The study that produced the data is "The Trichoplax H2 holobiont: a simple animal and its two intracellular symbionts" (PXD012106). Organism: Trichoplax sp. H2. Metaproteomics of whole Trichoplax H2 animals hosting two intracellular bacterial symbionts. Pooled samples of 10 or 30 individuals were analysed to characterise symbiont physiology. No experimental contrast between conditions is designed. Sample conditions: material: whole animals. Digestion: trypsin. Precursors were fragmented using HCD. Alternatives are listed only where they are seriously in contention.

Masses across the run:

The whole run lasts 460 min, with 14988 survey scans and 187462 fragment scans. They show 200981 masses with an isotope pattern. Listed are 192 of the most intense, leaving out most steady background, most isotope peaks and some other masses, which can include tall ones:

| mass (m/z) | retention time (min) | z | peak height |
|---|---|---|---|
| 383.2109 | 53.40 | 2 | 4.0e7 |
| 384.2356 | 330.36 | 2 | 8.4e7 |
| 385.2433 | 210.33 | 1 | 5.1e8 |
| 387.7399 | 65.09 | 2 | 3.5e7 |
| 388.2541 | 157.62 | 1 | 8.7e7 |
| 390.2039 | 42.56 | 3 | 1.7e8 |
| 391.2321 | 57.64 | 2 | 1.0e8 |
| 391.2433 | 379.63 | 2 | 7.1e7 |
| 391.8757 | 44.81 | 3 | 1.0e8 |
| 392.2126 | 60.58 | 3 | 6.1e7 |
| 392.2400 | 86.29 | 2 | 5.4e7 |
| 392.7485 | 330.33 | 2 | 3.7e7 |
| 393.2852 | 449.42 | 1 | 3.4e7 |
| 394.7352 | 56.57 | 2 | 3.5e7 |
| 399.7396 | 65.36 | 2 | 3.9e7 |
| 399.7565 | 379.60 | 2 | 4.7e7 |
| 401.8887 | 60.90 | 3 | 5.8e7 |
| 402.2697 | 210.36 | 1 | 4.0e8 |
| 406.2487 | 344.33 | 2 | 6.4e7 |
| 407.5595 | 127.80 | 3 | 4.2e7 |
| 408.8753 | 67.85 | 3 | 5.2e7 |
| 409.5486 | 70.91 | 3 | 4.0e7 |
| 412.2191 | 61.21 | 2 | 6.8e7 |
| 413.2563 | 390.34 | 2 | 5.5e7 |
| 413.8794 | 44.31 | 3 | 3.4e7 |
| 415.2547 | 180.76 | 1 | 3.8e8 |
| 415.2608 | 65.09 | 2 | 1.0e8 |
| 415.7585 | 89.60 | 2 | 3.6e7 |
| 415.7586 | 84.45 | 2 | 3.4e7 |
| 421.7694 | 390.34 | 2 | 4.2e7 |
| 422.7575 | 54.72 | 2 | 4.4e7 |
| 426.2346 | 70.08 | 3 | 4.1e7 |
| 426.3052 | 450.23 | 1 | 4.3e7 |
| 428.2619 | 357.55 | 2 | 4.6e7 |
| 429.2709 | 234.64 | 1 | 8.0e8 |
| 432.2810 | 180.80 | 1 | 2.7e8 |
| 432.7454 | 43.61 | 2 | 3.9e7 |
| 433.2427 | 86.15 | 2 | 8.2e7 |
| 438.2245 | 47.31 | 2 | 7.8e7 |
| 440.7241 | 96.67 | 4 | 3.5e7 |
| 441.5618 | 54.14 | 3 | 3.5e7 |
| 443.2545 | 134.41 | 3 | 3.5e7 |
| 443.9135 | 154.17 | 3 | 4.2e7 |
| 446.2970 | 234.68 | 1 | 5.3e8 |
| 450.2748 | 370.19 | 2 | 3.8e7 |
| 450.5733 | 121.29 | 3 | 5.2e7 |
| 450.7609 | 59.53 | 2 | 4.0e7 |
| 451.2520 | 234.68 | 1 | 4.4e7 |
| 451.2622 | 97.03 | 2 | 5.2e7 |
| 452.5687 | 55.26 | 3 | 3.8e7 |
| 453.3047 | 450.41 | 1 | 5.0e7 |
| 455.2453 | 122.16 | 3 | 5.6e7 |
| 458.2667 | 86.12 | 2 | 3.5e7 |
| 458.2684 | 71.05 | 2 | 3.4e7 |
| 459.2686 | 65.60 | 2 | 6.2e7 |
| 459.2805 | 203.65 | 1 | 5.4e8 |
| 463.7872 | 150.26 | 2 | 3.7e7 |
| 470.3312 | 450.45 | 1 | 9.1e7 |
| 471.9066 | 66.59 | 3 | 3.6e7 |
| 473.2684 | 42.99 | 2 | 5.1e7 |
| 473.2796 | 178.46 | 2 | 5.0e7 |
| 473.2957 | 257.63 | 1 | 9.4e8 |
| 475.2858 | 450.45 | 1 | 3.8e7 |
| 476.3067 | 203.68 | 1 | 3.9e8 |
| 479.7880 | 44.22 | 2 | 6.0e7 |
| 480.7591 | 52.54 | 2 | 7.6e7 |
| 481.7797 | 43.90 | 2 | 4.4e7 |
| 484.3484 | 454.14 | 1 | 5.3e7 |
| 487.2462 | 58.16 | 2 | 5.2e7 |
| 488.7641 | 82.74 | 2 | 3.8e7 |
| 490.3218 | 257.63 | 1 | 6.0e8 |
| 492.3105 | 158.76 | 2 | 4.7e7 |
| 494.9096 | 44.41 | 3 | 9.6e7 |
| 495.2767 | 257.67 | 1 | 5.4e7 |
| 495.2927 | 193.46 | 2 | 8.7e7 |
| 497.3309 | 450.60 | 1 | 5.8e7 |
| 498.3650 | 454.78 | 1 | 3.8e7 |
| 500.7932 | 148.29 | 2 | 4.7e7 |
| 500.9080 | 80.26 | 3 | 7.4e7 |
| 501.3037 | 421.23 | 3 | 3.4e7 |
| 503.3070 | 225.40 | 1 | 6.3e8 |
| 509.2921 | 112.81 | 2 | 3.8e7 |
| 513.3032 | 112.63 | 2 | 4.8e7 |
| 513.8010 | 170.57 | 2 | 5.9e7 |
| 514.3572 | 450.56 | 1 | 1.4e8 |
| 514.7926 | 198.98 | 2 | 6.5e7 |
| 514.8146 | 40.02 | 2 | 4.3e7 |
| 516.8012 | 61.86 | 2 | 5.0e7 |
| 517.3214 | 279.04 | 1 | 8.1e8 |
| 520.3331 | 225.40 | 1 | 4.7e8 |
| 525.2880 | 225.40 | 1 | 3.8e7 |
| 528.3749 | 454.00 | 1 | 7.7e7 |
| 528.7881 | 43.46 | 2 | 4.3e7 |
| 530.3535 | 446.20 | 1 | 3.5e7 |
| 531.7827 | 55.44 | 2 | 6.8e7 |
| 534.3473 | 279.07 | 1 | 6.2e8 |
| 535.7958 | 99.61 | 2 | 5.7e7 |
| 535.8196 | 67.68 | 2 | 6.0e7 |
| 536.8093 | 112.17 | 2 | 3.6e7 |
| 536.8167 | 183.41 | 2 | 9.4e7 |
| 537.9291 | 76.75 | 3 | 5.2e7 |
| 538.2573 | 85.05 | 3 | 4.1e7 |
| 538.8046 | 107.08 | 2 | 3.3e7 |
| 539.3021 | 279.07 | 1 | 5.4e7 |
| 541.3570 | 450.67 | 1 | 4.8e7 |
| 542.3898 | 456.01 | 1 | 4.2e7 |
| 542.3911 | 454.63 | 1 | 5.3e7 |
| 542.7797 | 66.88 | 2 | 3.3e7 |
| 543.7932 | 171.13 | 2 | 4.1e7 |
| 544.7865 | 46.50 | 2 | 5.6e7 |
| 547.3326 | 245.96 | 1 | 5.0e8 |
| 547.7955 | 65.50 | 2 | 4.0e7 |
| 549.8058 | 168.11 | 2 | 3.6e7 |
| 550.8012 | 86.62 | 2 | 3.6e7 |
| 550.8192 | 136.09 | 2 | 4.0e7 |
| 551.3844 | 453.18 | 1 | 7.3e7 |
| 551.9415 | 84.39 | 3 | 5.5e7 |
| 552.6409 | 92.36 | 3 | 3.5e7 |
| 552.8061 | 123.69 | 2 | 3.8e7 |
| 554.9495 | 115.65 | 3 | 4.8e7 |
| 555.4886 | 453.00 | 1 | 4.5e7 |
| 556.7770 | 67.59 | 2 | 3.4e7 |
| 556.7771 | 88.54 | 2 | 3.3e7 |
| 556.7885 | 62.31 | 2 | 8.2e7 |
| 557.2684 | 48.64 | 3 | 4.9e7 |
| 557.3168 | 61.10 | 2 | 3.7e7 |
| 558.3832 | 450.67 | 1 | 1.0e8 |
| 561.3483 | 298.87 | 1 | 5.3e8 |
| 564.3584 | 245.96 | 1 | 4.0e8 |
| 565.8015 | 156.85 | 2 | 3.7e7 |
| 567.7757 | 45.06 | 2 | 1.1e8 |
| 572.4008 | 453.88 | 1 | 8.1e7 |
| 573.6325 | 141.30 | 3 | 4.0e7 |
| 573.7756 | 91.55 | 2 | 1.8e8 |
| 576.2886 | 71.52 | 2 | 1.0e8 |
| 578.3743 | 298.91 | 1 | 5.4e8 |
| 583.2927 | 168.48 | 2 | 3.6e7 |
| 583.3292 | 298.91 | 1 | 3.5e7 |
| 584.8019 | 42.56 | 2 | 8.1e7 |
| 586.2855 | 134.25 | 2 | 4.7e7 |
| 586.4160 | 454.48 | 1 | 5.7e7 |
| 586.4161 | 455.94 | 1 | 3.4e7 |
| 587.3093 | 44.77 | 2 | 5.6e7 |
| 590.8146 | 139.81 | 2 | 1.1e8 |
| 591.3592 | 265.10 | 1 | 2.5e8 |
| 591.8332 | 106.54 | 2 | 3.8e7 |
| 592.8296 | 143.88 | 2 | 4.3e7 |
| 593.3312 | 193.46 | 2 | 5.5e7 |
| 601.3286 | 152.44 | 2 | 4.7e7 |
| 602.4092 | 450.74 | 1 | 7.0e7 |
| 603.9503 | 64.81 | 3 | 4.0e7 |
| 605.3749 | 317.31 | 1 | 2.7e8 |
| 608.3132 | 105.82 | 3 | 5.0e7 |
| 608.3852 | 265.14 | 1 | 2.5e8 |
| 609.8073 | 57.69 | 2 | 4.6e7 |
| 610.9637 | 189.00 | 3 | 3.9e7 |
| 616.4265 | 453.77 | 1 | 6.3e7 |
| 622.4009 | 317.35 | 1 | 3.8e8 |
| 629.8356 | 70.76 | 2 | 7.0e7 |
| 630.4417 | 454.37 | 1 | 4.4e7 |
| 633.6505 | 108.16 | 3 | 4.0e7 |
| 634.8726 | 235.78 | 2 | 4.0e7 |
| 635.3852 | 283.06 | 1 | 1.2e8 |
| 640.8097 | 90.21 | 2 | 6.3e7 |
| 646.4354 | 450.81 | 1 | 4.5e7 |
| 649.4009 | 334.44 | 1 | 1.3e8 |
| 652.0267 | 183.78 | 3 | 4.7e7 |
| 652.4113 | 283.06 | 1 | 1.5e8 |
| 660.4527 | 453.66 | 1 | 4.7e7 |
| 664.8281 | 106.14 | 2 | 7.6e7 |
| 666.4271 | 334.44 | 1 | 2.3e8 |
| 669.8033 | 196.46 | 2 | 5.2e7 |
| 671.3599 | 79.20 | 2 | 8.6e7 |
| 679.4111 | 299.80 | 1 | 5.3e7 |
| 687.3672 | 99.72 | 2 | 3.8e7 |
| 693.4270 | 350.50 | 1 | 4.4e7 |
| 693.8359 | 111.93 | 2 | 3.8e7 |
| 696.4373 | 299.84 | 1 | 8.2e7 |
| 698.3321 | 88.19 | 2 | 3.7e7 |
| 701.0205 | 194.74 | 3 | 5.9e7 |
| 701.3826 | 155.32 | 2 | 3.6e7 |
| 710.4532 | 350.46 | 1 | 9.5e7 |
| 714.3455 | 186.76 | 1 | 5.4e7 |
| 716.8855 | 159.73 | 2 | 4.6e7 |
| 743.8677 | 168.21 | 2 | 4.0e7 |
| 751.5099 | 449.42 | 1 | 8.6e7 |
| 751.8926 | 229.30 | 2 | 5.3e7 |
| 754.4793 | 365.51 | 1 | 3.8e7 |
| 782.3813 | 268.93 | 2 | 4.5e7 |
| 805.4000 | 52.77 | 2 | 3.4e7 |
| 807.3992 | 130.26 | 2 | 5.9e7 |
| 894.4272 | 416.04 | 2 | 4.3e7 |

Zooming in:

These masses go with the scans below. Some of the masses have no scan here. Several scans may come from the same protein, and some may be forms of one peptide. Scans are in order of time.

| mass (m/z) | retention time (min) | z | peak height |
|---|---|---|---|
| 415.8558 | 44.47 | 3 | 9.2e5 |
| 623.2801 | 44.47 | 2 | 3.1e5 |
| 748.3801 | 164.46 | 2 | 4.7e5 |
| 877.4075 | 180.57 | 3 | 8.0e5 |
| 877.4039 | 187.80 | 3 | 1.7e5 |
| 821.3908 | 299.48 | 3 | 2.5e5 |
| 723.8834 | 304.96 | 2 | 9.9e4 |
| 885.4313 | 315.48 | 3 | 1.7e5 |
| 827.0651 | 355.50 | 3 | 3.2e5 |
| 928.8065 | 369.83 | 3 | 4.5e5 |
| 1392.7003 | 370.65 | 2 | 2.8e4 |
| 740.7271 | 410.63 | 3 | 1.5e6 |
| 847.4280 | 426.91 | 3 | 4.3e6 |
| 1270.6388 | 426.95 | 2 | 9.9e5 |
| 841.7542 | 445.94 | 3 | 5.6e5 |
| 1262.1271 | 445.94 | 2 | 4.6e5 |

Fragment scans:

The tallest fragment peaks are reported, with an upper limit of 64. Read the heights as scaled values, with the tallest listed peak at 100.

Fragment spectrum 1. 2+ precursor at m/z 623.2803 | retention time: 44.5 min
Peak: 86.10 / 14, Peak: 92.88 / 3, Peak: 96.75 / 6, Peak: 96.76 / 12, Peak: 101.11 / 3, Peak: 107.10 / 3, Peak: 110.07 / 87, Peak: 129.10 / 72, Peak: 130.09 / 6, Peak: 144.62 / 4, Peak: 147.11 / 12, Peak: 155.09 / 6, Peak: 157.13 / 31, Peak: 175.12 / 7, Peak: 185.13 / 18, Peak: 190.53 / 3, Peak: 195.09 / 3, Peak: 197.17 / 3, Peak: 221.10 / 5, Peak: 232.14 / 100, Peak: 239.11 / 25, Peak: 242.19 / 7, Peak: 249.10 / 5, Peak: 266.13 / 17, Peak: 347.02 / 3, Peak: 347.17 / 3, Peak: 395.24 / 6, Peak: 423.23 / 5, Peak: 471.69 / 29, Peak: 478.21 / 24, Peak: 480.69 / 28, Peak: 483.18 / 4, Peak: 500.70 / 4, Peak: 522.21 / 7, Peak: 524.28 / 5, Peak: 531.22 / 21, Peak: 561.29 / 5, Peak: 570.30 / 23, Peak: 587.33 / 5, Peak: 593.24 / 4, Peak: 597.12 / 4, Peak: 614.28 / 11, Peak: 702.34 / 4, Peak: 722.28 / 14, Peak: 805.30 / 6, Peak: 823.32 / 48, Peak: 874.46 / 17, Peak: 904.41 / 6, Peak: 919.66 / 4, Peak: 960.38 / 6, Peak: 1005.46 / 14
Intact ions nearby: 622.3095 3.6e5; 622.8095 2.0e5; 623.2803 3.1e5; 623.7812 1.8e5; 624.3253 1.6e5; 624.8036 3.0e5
ID: ALTHTEDMN[+0.9840]GR [99%]
From: Death domain-containing protein (TRIADDRAFT_59579, B3S618, Trichoplax adhaerens)
Peak labels:
86.10,imm L/I
110.07,imm H
157.13,a2
175.12,y1
185.13,b2
221.10,internal TH-18
232.14,y2
239.11,internal TH
347.17,y3
395.24,a4
423.23,b4
471.69,y8-18(2+)
478.21,y4
480.69,y8(2+)
483.18,internal HTED
522.21,y9-18(2+)
524.28,b5
531.22,y9(2+)
593.24,y5
614.28,precursor-18(2+)
722.28,y6
805.30,y7-18
823.32,y7
960.38,y8

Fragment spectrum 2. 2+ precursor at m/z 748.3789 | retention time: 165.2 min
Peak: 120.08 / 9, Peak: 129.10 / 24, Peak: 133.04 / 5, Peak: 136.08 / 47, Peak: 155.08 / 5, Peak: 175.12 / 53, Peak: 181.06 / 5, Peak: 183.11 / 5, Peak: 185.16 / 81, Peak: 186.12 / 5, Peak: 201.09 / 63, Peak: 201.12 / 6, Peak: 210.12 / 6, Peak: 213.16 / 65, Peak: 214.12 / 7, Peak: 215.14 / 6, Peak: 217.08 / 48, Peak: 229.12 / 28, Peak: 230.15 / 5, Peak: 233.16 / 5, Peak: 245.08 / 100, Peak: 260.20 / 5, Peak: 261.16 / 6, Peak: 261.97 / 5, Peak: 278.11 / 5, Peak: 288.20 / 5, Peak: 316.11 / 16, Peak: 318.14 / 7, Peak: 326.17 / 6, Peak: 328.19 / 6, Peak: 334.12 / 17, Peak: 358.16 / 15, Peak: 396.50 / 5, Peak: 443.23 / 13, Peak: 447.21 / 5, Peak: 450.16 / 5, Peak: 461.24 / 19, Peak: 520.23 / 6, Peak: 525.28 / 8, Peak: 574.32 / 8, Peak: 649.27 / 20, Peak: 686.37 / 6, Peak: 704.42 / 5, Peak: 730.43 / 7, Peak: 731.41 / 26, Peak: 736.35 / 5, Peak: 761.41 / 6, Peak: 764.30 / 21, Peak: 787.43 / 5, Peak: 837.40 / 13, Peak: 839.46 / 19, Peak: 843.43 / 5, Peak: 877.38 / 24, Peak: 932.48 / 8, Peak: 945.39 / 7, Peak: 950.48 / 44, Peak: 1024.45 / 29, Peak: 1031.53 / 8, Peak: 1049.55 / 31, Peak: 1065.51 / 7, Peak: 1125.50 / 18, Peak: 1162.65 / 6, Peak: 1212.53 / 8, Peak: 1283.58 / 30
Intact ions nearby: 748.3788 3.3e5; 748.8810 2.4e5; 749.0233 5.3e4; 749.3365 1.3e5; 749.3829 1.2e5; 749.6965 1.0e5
ID: unknown

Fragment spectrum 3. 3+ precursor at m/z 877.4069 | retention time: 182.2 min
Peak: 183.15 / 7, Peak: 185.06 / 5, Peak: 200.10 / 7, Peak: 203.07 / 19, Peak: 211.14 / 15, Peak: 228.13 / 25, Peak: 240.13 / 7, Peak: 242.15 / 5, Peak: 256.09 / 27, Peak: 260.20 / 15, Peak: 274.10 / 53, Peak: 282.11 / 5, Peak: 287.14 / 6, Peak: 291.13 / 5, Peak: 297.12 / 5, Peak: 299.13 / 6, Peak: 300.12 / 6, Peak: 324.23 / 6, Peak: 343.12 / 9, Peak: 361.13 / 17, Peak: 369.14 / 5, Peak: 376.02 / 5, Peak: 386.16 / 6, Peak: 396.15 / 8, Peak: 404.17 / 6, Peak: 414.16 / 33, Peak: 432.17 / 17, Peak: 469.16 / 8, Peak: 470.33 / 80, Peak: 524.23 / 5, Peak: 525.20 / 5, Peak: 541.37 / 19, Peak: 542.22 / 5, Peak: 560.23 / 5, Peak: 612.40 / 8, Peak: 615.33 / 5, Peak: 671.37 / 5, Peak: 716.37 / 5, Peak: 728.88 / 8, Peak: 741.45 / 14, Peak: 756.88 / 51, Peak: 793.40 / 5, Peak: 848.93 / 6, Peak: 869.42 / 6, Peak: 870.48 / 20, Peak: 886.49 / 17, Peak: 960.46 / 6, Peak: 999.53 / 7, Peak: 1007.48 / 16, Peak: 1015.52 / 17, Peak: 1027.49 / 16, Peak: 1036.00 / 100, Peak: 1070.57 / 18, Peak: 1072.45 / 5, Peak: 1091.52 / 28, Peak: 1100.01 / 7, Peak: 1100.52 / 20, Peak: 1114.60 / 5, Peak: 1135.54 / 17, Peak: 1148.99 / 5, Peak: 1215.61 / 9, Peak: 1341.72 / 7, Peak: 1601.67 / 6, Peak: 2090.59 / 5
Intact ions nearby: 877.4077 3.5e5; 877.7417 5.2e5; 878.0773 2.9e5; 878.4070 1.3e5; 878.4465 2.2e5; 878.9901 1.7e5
ID: SADSAQGGNEQEEEKAEEEAAPLIK [95%]
From: Translocon-associated protein subunit alpha (TRIADDRAFT_63858, B3RVF4, Trichoplax adhaerens)
Peak labels:
183.15,internal PL-28
185.06,internal DS-18
200.10,internal AQ
203.07,internal DS
211.14,internal PL
240.13,internal AAP
256.09,b3-18
260.20,y2
274.10,b3
287.14,internal SAQ
324.23,internal PLI
343.12,b4-18
361.13,b4
404.17,a5
414.16,b5-18
432.17,b5
470.33,y4
541.37,y5
542.22,b6-18
560.23,b6
612.40,y6
728.88,y13(2+)
741.45,y7
793.40,y14(2+)
848.93,y15-17(2+)
870.48,y8
999.53,y9
1007.48,y18(2+)
1027.49,y19-17(2+)
1036.00,y19(2+)
1070.57,y10
1091.52,y20-17(2+)
1100.01,y20(2+)
1135.54,y21(2+)

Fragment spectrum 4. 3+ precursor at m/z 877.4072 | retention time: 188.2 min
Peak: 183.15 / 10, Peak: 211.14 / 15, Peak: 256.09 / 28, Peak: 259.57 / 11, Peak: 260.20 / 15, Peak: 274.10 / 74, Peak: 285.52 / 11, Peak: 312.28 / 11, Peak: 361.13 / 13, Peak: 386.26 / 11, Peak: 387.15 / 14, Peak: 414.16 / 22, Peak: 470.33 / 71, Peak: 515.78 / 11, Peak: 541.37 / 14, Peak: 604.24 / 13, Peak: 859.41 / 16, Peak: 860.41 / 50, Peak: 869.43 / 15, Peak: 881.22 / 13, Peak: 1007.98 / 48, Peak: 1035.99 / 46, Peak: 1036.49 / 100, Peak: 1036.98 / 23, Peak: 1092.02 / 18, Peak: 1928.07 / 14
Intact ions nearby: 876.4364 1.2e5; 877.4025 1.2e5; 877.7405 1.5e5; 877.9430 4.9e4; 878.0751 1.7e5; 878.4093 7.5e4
Same precursor as scan 3, but 6 min later. The peaks in common include scan 3's b3, b4, y2, y4, y5 and y19(2+).
ID: SADSAQGGNEQEEEKAEEEAAPLIK [90%]
From: Translocon-associated protein subunit alpha (TRIADDRAFT_63858, B3RVF4, Trichoplax adhaerens)
Peak labels:
183.15,internal PL-28
211.14,internal PL
256.09,b3-18
260.20,y2
274.10,b3
361.13,b4
414.16,b5-18
470.33,y4
541.37,y5
1035.99,y19(2+)
1036.49,y19(2+) isotope

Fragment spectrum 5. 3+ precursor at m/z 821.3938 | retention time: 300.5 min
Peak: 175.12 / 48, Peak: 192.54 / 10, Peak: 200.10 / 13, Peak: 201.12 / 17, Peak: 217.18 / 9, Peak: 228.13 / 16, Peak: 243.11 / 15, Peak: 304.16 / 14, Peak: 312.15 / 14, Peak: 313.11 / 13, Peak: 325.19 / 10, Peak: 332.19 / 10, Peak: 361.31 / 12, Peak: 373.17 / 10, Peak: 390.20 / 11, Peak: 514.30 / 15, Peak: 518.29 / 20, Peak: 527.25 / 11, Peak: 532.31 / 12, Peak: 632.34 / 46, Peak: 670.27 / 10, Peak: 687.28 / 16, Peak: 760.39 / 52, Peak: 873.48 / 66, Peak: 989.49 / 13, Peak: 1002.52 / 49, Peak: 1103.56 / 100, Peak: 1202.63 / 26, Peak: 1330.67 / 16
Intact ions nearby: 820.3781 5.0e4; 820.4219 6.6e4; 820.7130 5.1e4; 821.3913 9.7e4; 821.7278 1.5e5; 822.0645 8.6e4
ID: unidentified

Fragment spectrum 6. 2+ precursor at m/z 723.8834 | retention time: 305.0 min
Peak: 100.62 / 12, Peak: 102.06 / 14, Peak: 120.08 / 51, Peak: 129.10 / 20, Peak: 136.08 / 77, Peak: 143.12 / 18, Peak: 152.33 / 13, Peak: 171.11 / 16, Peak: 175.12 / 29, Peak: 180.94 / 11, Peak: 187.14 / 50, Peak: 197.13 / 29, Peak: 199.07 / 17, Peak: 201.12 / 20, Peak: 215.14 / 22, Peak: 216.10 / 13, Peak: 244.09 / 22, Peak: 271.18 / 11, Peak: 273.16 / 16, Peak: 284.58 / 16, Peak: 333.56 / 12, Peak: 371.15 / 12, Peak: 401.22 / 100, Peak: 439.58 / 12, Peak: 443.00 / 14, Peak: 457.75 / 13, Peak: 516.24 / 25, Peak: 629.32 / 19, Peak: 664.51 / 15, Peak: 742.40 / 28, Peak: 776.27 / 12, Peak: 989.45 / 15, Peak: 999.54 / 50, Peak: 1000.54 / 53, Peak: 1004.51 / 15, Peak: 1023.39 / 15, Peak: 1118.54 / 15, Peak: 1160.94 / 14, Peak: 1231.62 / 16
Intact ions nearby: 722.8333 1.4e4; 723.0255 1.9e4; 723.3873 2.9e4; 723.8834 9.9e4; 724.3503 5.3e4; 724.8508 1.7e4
ID: unassigned

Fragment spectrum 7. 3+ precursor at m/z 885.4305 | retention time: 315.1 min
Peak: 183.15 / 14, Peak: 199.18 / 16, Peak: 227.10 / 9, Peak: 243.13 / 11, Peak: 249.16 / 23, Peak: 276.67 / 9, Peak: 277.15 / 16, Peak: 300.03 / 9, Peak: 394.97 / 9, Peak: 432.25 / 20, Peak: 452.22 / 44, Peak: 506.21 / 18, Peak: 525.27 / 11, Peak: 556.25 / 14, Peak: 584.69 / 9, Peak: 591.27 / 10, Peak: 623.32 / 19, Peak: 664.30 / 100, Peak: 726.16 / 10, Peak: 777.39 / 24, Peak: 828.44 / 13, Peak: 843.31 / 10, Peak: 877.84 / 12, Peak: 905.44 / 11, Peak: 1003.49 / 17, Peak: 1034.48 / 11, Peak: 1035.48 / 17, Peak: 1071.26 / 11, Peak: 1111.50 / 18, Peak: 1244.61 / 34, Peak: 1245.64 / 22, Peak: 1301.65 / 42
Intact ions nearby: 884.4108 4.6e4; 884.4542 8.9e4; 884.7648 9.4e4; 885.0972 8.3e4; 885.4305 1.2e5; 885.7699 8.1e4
ID: not identified

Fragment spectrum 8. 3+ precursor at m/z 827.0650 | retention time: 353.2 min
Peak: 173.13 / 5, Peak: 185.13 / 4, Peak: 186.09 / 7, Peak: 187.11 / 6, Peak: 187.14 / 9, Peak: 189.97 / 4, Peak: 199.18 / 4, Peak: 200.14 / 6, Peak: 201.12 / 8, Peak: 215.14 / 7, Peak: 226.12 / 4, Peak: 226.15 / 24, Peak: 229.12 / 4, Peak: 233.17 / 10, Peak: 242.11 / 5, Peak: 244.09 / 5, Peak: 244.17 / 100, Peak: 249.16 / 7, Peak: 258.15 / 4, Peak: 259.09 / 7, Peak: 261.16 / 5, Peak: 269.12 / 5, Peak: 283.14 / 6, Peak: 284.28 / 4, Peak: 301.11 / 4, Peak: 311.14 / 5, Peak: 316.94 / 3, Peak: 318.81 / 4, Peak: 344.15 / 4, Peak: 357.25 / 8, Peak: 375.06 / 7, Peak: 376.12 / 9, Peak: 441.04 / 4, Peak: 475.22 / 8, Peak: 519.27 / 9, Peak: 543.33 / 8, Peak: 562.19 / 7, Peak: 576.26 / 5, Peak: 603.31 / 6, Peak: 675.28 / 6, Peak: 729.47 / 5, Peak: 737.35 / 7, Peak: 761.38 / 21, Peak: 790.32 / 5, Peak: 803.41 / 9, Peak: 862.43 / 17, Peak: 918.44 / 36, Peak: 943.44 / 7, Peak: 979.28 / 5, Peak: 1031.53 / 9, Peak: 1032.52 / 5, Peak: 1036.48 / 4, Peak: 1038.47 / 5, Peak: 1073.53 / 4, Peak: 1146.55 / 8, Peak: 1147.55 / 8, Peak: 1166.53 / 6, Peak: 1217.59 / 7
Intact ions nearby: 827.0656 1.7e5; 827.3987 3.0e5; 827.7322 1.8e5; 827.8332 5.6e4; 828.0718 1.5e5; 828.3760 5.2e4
ID: SAKPTFETGTQNADIDMEWIPK [90%]
From: Translocon-associated protein subunit alpha (TRIADDRAFT_63858, B3RVF4, Trichoplax adhaerens)
Peak labels:
186.09,internal NA
200.14,internal AK
201.12,internal DI-28
226.15,y2-18
229.12,internal DI
244.17,y2
301.11,internal NAD
344.15,internal DID
357.25,y3
376.12,internal DME
475.22,internal PTFE
543.33,y4
562.19,internal DMEW
576.26,internal PTFET
761.38,b7
803.41,y6
862.43,b8
918.44,y7
1031.53,y8
1146.55,y9
1147.55,y9 isotope
1217.59,y10

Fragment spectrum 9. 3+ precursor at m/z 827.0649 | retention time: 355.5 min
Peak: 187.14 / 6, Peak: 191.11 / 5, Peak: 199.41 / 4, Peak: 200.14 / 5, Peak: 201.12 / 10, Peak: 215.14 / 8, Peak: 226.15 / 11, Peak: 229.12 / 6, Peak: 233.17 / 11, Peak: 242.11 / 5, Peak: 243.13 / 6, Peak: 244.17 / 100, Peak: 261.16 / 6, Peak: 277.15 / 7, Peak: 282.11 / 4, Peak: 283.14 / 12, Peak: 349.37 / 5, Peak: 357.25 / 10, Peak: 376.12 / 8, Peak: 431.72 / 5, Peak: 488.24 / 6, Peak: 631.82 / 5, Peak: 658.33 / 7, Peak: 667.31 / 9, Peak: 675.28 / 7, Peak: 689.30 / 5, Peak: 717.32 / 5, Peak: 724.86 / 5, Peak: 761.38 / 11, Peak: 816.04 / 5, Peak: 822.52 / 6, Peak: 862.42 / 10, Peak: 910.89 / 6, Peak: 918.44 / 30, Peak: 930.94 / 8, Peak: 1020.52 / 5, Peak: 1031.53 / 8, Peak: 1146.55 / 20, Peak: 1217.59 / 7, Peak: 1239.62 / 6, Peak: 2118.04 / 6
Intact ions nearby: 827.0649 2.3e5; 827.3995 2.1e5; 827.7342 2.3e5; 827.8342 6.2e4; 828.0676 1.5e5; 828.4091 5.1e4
The same precursor as scan 8, but 2 min later. Shared peaks include scan 8's b7, b8, y2, y3, y7, y8, y9 and y10.
ID: SAKPTFETGTQNADIDMEWIPK [90%]
From: Translocon-associated protein subunit alpha (TRIADDRAFT_63858, B3RVF4, Trichoplax adhaerens)
Peak labels:
200.14,internal AK
201.12,internal DI-28
226.15,y2-18
229.12,internal DI
243.13,b5(2+)
244.17,y2
357.25,y3
376.12,internal DME
431.72,b8(2+)
631.82,b12(2+)
658.33,b13-18(2+)
667.31,b13(2+)
761.38,b7
862.42,b8
918.44,y7
1020.52,b10
1031.53,y8
1146.55,y9
1217.59,y10

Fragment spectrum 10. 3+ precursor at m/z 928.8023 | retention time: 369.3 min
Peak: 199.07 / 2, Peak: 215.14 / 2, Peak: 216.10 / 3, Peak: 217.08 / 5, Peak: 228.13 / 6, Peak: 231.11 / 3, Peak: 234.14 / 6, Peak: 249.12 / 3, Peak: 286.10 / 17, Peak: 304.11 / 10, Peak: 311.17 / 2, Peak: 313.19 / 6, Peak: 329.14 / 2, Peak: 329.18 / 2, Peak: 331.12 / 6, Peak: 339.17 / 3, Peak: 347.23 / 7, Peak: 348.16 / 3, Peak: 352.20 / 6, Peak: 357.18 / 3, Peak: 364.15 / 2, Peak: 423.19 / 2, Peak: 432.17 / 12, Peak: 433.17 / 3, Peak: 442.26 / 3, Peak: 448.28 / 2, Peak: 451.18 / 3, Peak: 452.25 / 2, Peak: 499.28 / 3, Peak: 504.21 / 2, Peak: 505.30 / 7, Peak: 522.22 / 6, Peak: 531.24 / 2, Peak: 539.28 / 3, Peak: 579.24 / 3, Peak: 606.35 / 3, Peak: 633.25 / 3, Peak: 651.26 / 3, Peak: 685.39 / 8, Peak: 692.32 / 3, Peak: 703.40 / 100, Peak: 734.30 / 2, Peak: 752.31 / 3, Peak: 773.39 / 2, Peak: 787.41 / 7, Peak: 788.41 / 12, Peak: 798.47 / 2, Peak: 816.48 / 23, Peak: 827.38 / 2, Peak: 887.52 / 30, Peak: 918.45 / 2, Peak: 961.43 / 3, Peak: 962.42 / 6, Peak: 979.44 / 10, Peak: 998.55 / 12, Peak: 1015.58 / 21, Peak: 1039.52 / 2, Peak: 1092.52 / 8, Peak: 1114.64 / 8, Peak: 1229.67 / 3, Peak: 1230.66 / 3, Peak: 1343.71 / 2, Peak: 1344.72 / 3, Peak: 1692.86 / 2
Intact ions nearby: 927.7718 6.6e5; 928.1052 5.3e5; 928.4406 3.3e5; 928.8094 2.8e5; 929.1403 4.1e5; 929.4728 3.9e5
ID: SSEFAETNILFTTNDVQALPTGTLSK [98%]
From: Translocon-associated protein subunit alpha (TRIADDRAFT_63858, B3RVF4, Trichoplax adhaerens)
Peak labels:
199.07,internal SE-18
215.14,internal TL
216.10,internal TN
217.08,internal SE
228.13,internal NI
231.11,internal FT-18
234.14,y2
249.12,internal FT
286.10,b3-18
304.11,b3
311.17,internal TNI-18
313.19,internal QAL
329.14,internal NDV
329.18,internal TNI
331.12,internal TND
347.23,y3
348.16,internal EFA
352.20,y7(2+)
357.18,internal PTGT
364.15,internal SEF
423.19,a4
432.17,internal TTND
433.17,b4-18
442.26,internal TNIL
448.28,y4
451.18,b4
499.28,y10-18(2+)
504.21,b5-18
505.30,y5
522.22,b5
606.35,y6
633.25,b6-18
651.26,b6
685.39,y7-18
703.40,y7
734.30,b7-18
752.31,b7
798.47,y8-18
816.48,y8
887.52,y9
961.43,b9-18
979.44,b9
998.55,y10-17
1015.58,y10
1092.52,b10
1114.64,y11
1229.67,y12
1343.71,y13
1344.72,y13 isotope

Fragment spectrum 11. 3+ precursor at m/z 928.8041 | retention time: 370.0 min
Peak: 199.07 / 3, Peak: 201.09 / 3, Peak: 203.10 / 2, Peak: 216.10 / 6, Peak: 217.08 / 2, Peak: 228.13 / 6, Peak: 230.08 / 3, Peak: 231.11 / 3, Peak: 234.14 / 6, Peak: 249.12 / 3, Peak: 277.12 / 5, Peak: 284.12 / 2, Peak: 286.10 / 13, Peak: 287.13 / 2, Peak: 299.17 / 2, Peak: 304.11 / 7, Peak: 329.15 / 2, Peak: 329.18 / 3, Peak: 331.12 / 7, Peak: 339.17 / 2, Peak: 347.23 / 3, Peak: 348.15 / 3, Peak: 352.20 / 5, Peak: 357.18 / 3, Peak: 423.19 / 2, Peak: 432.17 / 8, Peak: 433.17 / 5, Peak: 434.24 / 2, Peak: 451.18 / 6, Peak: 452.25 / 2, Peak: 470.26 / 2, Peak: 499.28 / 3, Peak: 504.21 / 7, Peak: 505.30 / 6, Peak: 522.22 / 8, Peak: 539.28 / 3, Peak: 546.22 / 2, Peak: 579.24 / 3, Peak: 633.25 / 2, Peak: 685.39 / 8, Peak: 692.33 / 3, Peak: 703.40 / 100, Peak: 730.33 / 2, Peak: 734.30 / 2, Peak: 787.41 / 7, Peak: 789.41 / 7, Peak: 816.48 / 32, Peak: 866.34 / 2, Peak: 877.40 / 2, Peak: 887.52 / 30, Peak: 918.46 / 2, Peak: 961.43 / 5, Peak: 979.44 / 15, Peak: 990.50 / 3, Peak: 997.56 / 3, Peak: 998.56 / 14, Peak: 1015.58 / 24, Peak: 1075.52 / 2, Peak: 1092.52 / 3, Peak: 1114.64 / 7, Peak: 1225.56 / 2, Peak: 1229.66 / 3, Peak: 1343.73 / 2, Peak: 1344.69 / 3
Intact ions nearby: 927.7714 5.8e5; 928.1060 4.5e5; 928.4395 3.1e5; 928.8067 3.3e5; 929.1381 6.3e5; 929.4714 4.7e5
The same precursor as scan 10. Shared peaks include scan 10's y7, y7(2+), y8, y9, y10, y11, y12 and y13.
ID: SSEFAETNILFTTNDVQALPTGTLSK [99%]
From: Translocon-associated protein subunit alpha (TRIADDRAFT_63858, B3RVF4, Trichoplax adhaerens)
Peak labels:
199.07,internal SE-18
201.09,internal AE
203.10,internal TT
216.10,internal TN
217.08,internal SE
228.13,internal NI
230.08,internal ND
231.11,internal FT-18
234.14,y2
249.12,internal FT
277.12,internal EF
286.10,b3-18
299.17,internal VQA
304.11,b3
329.15,internal NDV
329.18,internal TNI
331.12,internal TND
347.23,y3
348.15,internal EFA
352.20,y7(2+)
357.18,internal PTGT
423.19,a4
432.17,internal TTND
433.17,b4-18
451.18,b4
470.26,internal PTGTL
499.28,y10-18(2+)
504.21,b5-18
505.30,y5
522.22,b5
633.25,b6-18
685.39,y7-18
703.40,y7
734.30,b7-18
816.48,y8
866.34,b8
887.52,y9
961.43,b9-18
979.44,b9
997.56,y10-18
998.56,y10-17
1015.58,y10
1092.52,b10
1114.64,y11
1229.66,y12
1343.73,y13

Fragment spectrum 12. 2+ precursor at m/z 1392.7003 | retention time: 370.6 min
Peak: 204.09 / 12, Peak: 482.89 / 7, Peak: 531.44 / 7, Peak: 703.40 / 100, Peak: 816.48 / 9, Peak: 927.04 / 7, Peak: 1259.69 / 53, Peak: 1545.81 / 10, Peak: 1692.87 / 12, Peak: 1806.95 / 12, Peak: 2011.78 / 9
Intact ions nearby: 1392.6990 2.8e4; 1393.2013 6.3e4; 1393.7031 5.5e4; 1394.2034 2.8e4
ID: SSEFAETNILFTTNDVQALPTGTLSK [60%]
From: Translocon-associated protein subunit alpha (TRIADDRAFT_63858, B3RVF4, Trichoplax adhaerens), if the peptide is right
Peak labels:
703.40,y7
816.48,y8
1545.81,y15
1692.87,y16

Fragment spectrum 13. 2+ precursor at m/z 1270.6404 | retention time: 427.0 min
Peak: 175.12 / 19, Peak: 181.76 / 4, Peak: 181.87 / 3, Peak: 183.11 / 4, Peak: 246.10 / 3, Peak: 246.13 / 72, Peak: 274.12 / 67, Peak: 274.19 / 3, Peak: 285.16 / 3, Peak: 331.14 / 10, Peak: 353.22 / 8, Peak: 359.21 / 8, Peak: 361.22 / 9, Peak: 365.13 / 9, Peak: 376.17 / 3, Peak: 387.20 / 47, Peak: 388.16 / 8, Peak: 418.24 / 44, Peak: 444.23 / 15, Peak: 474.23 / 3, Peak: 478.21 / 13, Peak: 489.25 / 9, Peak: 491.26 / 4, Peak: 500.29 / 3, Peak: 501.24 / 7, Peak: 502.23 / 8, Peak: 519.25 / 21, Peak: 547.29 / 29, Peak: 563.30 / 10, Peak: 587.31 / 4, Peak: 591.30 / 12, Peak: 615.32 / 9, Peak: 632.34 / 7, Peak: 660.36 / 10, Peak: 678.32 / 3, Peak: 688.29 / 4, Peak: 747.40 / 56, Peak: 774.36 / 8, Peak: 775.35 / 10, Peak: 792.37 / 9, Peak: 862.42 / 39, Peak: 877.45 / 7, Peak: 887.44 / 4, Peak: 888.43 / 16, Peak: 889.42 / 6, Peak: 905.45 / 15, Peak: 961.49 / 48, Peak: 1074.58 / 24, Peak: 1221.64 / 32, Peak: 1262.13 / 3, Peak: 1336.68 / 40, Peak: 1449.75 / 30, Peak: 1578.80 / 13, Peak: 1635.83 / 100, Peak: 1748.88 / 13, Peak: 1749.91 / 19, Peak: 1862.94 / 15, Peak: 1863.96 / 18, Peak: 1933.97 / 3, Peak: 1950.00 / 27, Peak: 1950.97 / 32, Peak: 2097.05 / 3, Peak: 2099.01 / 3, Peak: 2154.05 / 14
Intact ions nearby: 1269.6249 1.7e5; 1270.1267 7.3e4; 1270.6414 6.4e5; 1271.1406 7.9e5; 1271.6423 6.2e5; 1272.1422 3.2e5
ID: C[+57.0215]LIGFSNIGELDFIVDSIEGSVR [99%]
From: Translocon-associated protein subunit alpha (TRIADDRAFT_63858, B3RVF4, Trichoplax adhaerens)
Peak labels:
175.12,y1
246.13,a2
274.12,b2
274.19,y2
359.21,a3
361.22,y3
387.20,b3
418.24,y4
444.23,b4
547.29,y5
563.30,a5
591.30,b5
660.36,y6
678.32,b6
747.40,y7
774.36,b7-18
775.35,b7-17
792.37,b7
862.42,y8
877.45,a8
887.44,b8-18
888.43,b8-17
905.45,b8
961.49,y9
1074.58,y10
1221.64,y11
1262.13,precursor-17(2+)
1336.68,y12
1449.75,y13
1578.80,y14
1635.83,y15
1748.88,y16
1862.94,y17
1863.96,y17 isotope
1950.00,y18
2097.05,y19
2154.05,y20

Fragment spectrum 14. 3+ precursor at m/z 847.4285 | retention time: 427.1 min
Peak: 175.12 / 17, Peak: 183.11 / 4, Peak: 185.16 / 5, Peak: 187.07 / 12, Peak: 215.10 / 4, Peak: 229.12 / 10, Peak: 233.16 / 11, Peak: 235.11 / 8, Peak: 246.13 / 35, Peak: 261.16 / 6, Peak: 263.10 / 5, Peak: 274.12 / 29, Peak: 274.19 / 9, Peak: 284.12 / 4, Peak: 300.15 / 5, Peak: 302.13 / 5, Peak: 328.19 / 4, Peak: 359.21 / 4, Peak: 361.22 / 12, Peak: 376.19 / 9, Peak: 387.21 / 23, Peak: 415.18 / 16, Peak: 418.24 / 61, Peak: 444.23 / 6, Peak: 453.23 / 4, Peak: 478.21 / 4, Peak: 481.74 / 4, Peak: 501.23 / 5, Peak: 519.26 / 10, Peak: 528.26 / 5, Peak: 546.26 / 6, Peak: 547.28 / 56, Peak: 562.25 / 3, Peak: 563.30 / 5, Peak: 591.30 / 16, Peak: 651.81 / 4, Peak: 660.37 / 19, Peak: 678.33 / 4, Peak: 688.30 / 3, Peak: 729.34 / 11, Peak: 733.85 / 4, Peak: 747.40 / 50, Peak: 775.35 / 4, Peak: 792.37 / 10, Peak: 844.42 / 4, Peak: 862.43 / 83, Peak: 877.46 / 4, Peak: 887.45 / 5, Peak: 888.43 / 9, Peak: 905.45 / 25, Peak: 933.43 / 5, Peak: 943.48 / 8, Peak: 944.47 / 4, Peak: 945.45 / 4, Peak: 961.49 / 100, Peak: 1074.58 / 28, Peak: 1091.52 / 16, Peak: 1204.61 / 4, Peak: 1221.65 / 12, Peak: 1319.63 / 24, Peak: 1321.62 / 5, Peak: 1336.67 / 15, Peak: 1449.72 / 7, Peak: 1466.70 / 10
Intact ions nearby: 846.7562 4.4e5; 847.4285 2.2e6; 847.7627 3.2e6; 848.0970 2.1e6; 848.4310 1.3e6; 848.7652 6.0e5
Same neutral mass as scan 13, in a different charge state and at about the same time. Recurring here: scan 13's y5, y6, y7, y8, y9, y10, y11 and y12.
ID: C[+57.0215]LIGFSNIGELDFIVDSIEGSVR [99%]
From: Translocon-associated protein subunit alpha (TRIADDRAFT_63858, B3RVF4, Trichoplax adhaerens)
Peak labels:
175.12,y1
187.07,internal GE
215.10,internal VD
229.12,internal LD
233.16,internal FI-28
235.11,internal FS
246.13,a2
261.16,internal FI
263.10,internal DF
274.12,b2
274.19,y2
284.12,internal VDS-18
300.15,internal IGE
302.13,internal VDS
328.19,internal IVD
359.21,a3
361.22,y3
376.19,internal LDF
387.21,b3
415.18,internal GELD
418.24,y4
444.23,b4
547.28,y5
563.30,a5
591.30,b5
660.37,y6
678.33,b6
747.40,y7
775.35,b7-17
792.37,b7
844.42,y8-18
862.43,y8
877.46,a8
887.45,b8-18
888.43,b8-17
905.45,b8
943.48,y9-18
944.47,b9-18
945.45,b9-17
961.49,y9
1074.58,y10
1091.52,b10
1204.61,b11
1221.65,y11
1319.63,b12
1336.67,y12
1466.70,b13

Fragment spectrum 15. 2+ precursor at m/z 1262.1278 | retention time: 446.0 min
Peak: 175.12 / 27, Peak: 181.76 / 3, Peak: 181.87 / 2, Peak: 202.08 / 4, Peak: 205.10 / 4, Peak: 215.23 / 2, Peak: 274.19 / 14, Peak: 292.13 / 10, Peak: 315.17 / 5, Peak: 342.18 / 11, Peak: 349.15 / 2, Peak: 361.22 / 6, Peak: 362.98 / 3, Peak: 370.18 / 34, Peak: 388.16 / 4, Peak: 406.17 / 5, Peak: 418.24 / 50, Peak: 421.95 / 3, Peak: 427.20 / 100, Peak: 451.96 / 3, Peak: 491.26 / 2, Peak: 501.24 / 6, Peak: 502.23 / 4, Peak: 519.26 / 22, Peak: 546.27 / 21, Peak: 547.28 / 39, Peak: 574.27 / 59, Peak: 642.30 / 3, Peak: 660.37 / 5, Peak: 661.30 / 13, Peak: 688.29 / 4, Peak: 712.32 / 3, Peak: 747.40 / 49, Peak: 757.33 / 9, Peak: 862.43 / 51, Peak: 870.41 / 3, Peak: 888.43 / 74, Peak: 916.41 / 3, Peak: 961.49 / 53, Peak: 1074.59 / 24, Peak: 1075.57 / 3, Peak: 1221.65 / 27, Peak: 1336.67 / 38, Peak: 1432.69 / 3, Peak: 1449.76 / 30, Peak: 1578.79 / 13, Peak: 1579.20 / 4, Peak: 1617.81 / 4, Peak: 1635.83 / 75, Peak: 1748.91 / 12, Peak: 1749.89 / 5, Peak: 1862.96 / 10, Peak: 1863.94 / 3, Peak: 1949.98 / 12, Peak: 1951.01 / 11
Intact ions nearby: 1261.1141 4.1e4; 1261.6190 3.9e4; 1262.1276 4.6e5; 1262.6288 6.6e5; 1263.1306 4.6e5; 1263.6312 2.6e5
Against scan 14, the neutral mass is about 17.02 Da lighter. The peaks in common include scan 14's y5, y6, y7, y8, y9, y10, y11 and y12. Moved by the same mass: that scan's b3 to 370.18, b4 to 427.20, b5 to 574.27, b6 to 661.30, b8 to 888.43.
ID: C[+39.9949]LIGFSNIGELDFIVDSIEGSVR [70%]
From: Translocon-associated protein subunit alpha (TRIADDRAFT_63858, B3RVF4, Trichoplax adhaerens), if the peptide is right
Peak labels:
175.12,y1
202.08,internal SN
205.10,internal GF
274.19,y2
292.13,internal GFS
315.17,internal SNI
342.18,a3
349.15,internal FSN
361.22,y3
370.18,b3
406.17,internal GFSN
418.24,y4
427.20,b4
546.27,a5
547.28,y5
574.27,b5
660.37,y6
661.30,b6
747.40,y7
757.33,b7-18
862.43,y8
870.41,b8-18
888.43,b8
961.49,y9
1074.59,y10
1221.65,y11
1336.67,y12
1449.76,y13
1578.79,y14
1617.81,y15-18
1635.83,y15
1748.91,y16
1862.96,y17
1949.98,y18

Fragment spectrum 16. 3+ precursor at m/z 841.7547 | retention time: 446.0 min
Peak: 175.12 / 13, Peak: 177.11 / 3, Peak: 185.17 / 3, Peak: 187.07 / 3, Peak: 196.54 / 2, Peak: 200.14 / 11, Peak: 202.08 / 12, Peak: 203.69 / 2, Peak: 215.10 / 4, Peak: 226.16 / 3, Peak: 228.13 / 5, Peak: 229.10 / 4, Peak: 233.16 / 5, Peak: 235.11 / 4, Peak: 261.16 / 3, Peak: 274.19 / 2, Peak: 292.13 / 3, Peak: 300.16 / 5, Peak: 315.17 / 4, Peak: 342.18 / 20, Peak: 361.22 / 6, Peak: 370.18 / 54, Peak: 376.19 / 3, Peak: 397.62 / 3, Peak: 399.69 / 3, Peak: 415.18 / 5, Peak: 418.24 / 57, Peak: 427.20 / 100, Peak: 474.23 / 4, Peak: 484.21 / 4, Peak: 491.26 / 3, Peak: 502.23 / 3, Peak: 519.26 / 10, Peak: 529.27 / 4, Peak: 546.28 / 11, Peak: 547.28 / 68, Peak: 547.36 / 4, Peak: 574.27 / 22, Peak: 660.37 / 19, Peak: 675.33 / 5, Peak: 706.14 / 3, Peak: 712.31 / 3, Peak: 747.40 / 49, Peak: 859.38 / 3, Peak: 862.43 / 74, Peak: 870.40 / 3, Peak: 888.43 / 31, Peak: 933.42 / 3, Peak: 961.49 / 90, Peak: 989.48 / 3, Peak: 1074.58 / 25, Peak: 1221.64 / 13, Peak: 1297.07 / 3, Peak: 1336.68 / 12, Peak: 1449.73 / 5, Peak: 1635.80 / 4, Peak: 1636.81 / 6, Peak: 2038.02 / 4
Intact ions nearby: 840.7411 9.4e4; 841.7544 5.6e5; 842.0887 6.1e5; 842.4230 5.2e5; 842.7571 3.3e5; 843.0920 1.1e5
Compared with scan 14, the neutral mass is about 17.02 Da lighter. Shared peaks include that scan's y5, y6, y7, y8, y9, y10, y11 and y12. Moved by the same mass: that scan's b3 to 370.18, b4 to 427.20, b5 to 574.27, b8 to 888.43.
ID: C[+39.9949]LIGFSNIGELDFIVDSIEGSVR [70%]
From: Translocon-associated protein subunit alpha (TRIADDRAFT_63858, B3RVF4, Trichoplax adhaerens), if the peptide is right
Peak labels:
175.12,y1
187.07,internal GE
200.14,internal NI-28
202.08,internal SN
215.10,internal VD
228.13,internal NI
229.10,a2
233.16,internal FI-28
235.11,internal FS
261.16,internal FI
274.19,y2
292.13,internal GFS
300.16,internal IGE
315.17,internal SNI
342.18,a3
361.22,y3
370.18,b3
376.19,internal LDF
415.18,internal GELD
418.24,y4
427.20,b4
529.27,y5-18
546.28,a5
547.28,y5
574.27,b5
660.37,y6
747.40,y7
862.43,y8
888.43,b8
961.49,y9
1074.58,y10
1221.64,y11
1336.68,y12

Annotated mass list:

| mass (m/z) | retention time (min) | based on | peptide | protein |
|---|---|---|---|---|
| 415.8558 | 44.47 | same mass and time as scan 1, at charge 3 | ALTHTEDMN[+0.9840]GR | Death domain-containing protein (B3S618) |
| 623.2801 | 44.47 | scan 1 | ALTHTEDMN[+0.9840]GR | Death domain-containing protein (B3S618) |
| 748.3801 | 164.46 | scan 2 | unknown | - |
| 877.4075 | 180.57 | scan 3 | SADSAQGGNEQEEEKAEEEAAPLIK | Translocon-associated protein subunit alpha (B3RVF4) |
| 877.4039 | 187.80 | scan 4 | SADSAQGGNEQEEEKAEEEAAPLIK | Translocon-associated protein subunit alpha (B3RVF4) |
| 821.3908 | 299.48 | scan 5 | unknown | - |
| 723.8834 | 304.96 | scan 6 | unknown | - |
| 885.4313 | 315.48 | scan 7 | unknown | - |
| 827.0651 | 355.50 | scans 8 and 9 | SAKPTFETGTQNADIDMEWIPK | Translocon-associated protein subunit alpha (B3RVF4) |
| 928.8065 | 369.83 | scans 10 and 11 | SSEFAETNILFTTNDVQALPTGTLSK | Translocon-associated protein subunit alpha (B3RVF4) |
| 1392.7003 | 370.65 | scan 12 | SSEFAETNILFTTNDVQALPTGTLSK (uncertain) | Translocon-associated protein subunit alpha (B3RVF4), if the peptide is right |
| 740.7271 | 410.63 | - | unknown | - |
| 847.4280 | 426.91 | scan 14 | C[+57.0215]LIGFSNIGELDFIVDSIEGSVR | Translocon-associated protein subunit alpha (B3RVF4) |
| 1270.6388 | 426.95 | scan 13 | C[+57.0215]LIGFSNIGELDFIVDSIEGSVR | Translocon-associated protein subunit alpha (B3RVF4) |
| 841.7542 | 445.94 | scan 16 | C[+39.9949]LIGFSNIGELDFIVDSIEGSVR (uncertain) | Translocon-associated protein subunit alpha (B3RVF4), if the peptide is right |
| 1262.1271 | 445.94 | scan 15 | C[+39.9949]LIGFSNIGELDFIVDSIEGSVR (uncertain) | Translocon-associated protein subunit alpha (B3RVF4), if the peptide is right |

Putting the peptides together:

- Scans 3, 4, 8, 9, 10, 11, 13 and 14: 4 peptides of Translocon-associated protein subunit alpha (TRIADDRAFT_63858, B3RVF4, Trichoplax adhaerens). These scans cover residues 75-148 and 245-266 of its 292 residues. Scans 12, 15 and 16 may belong here too.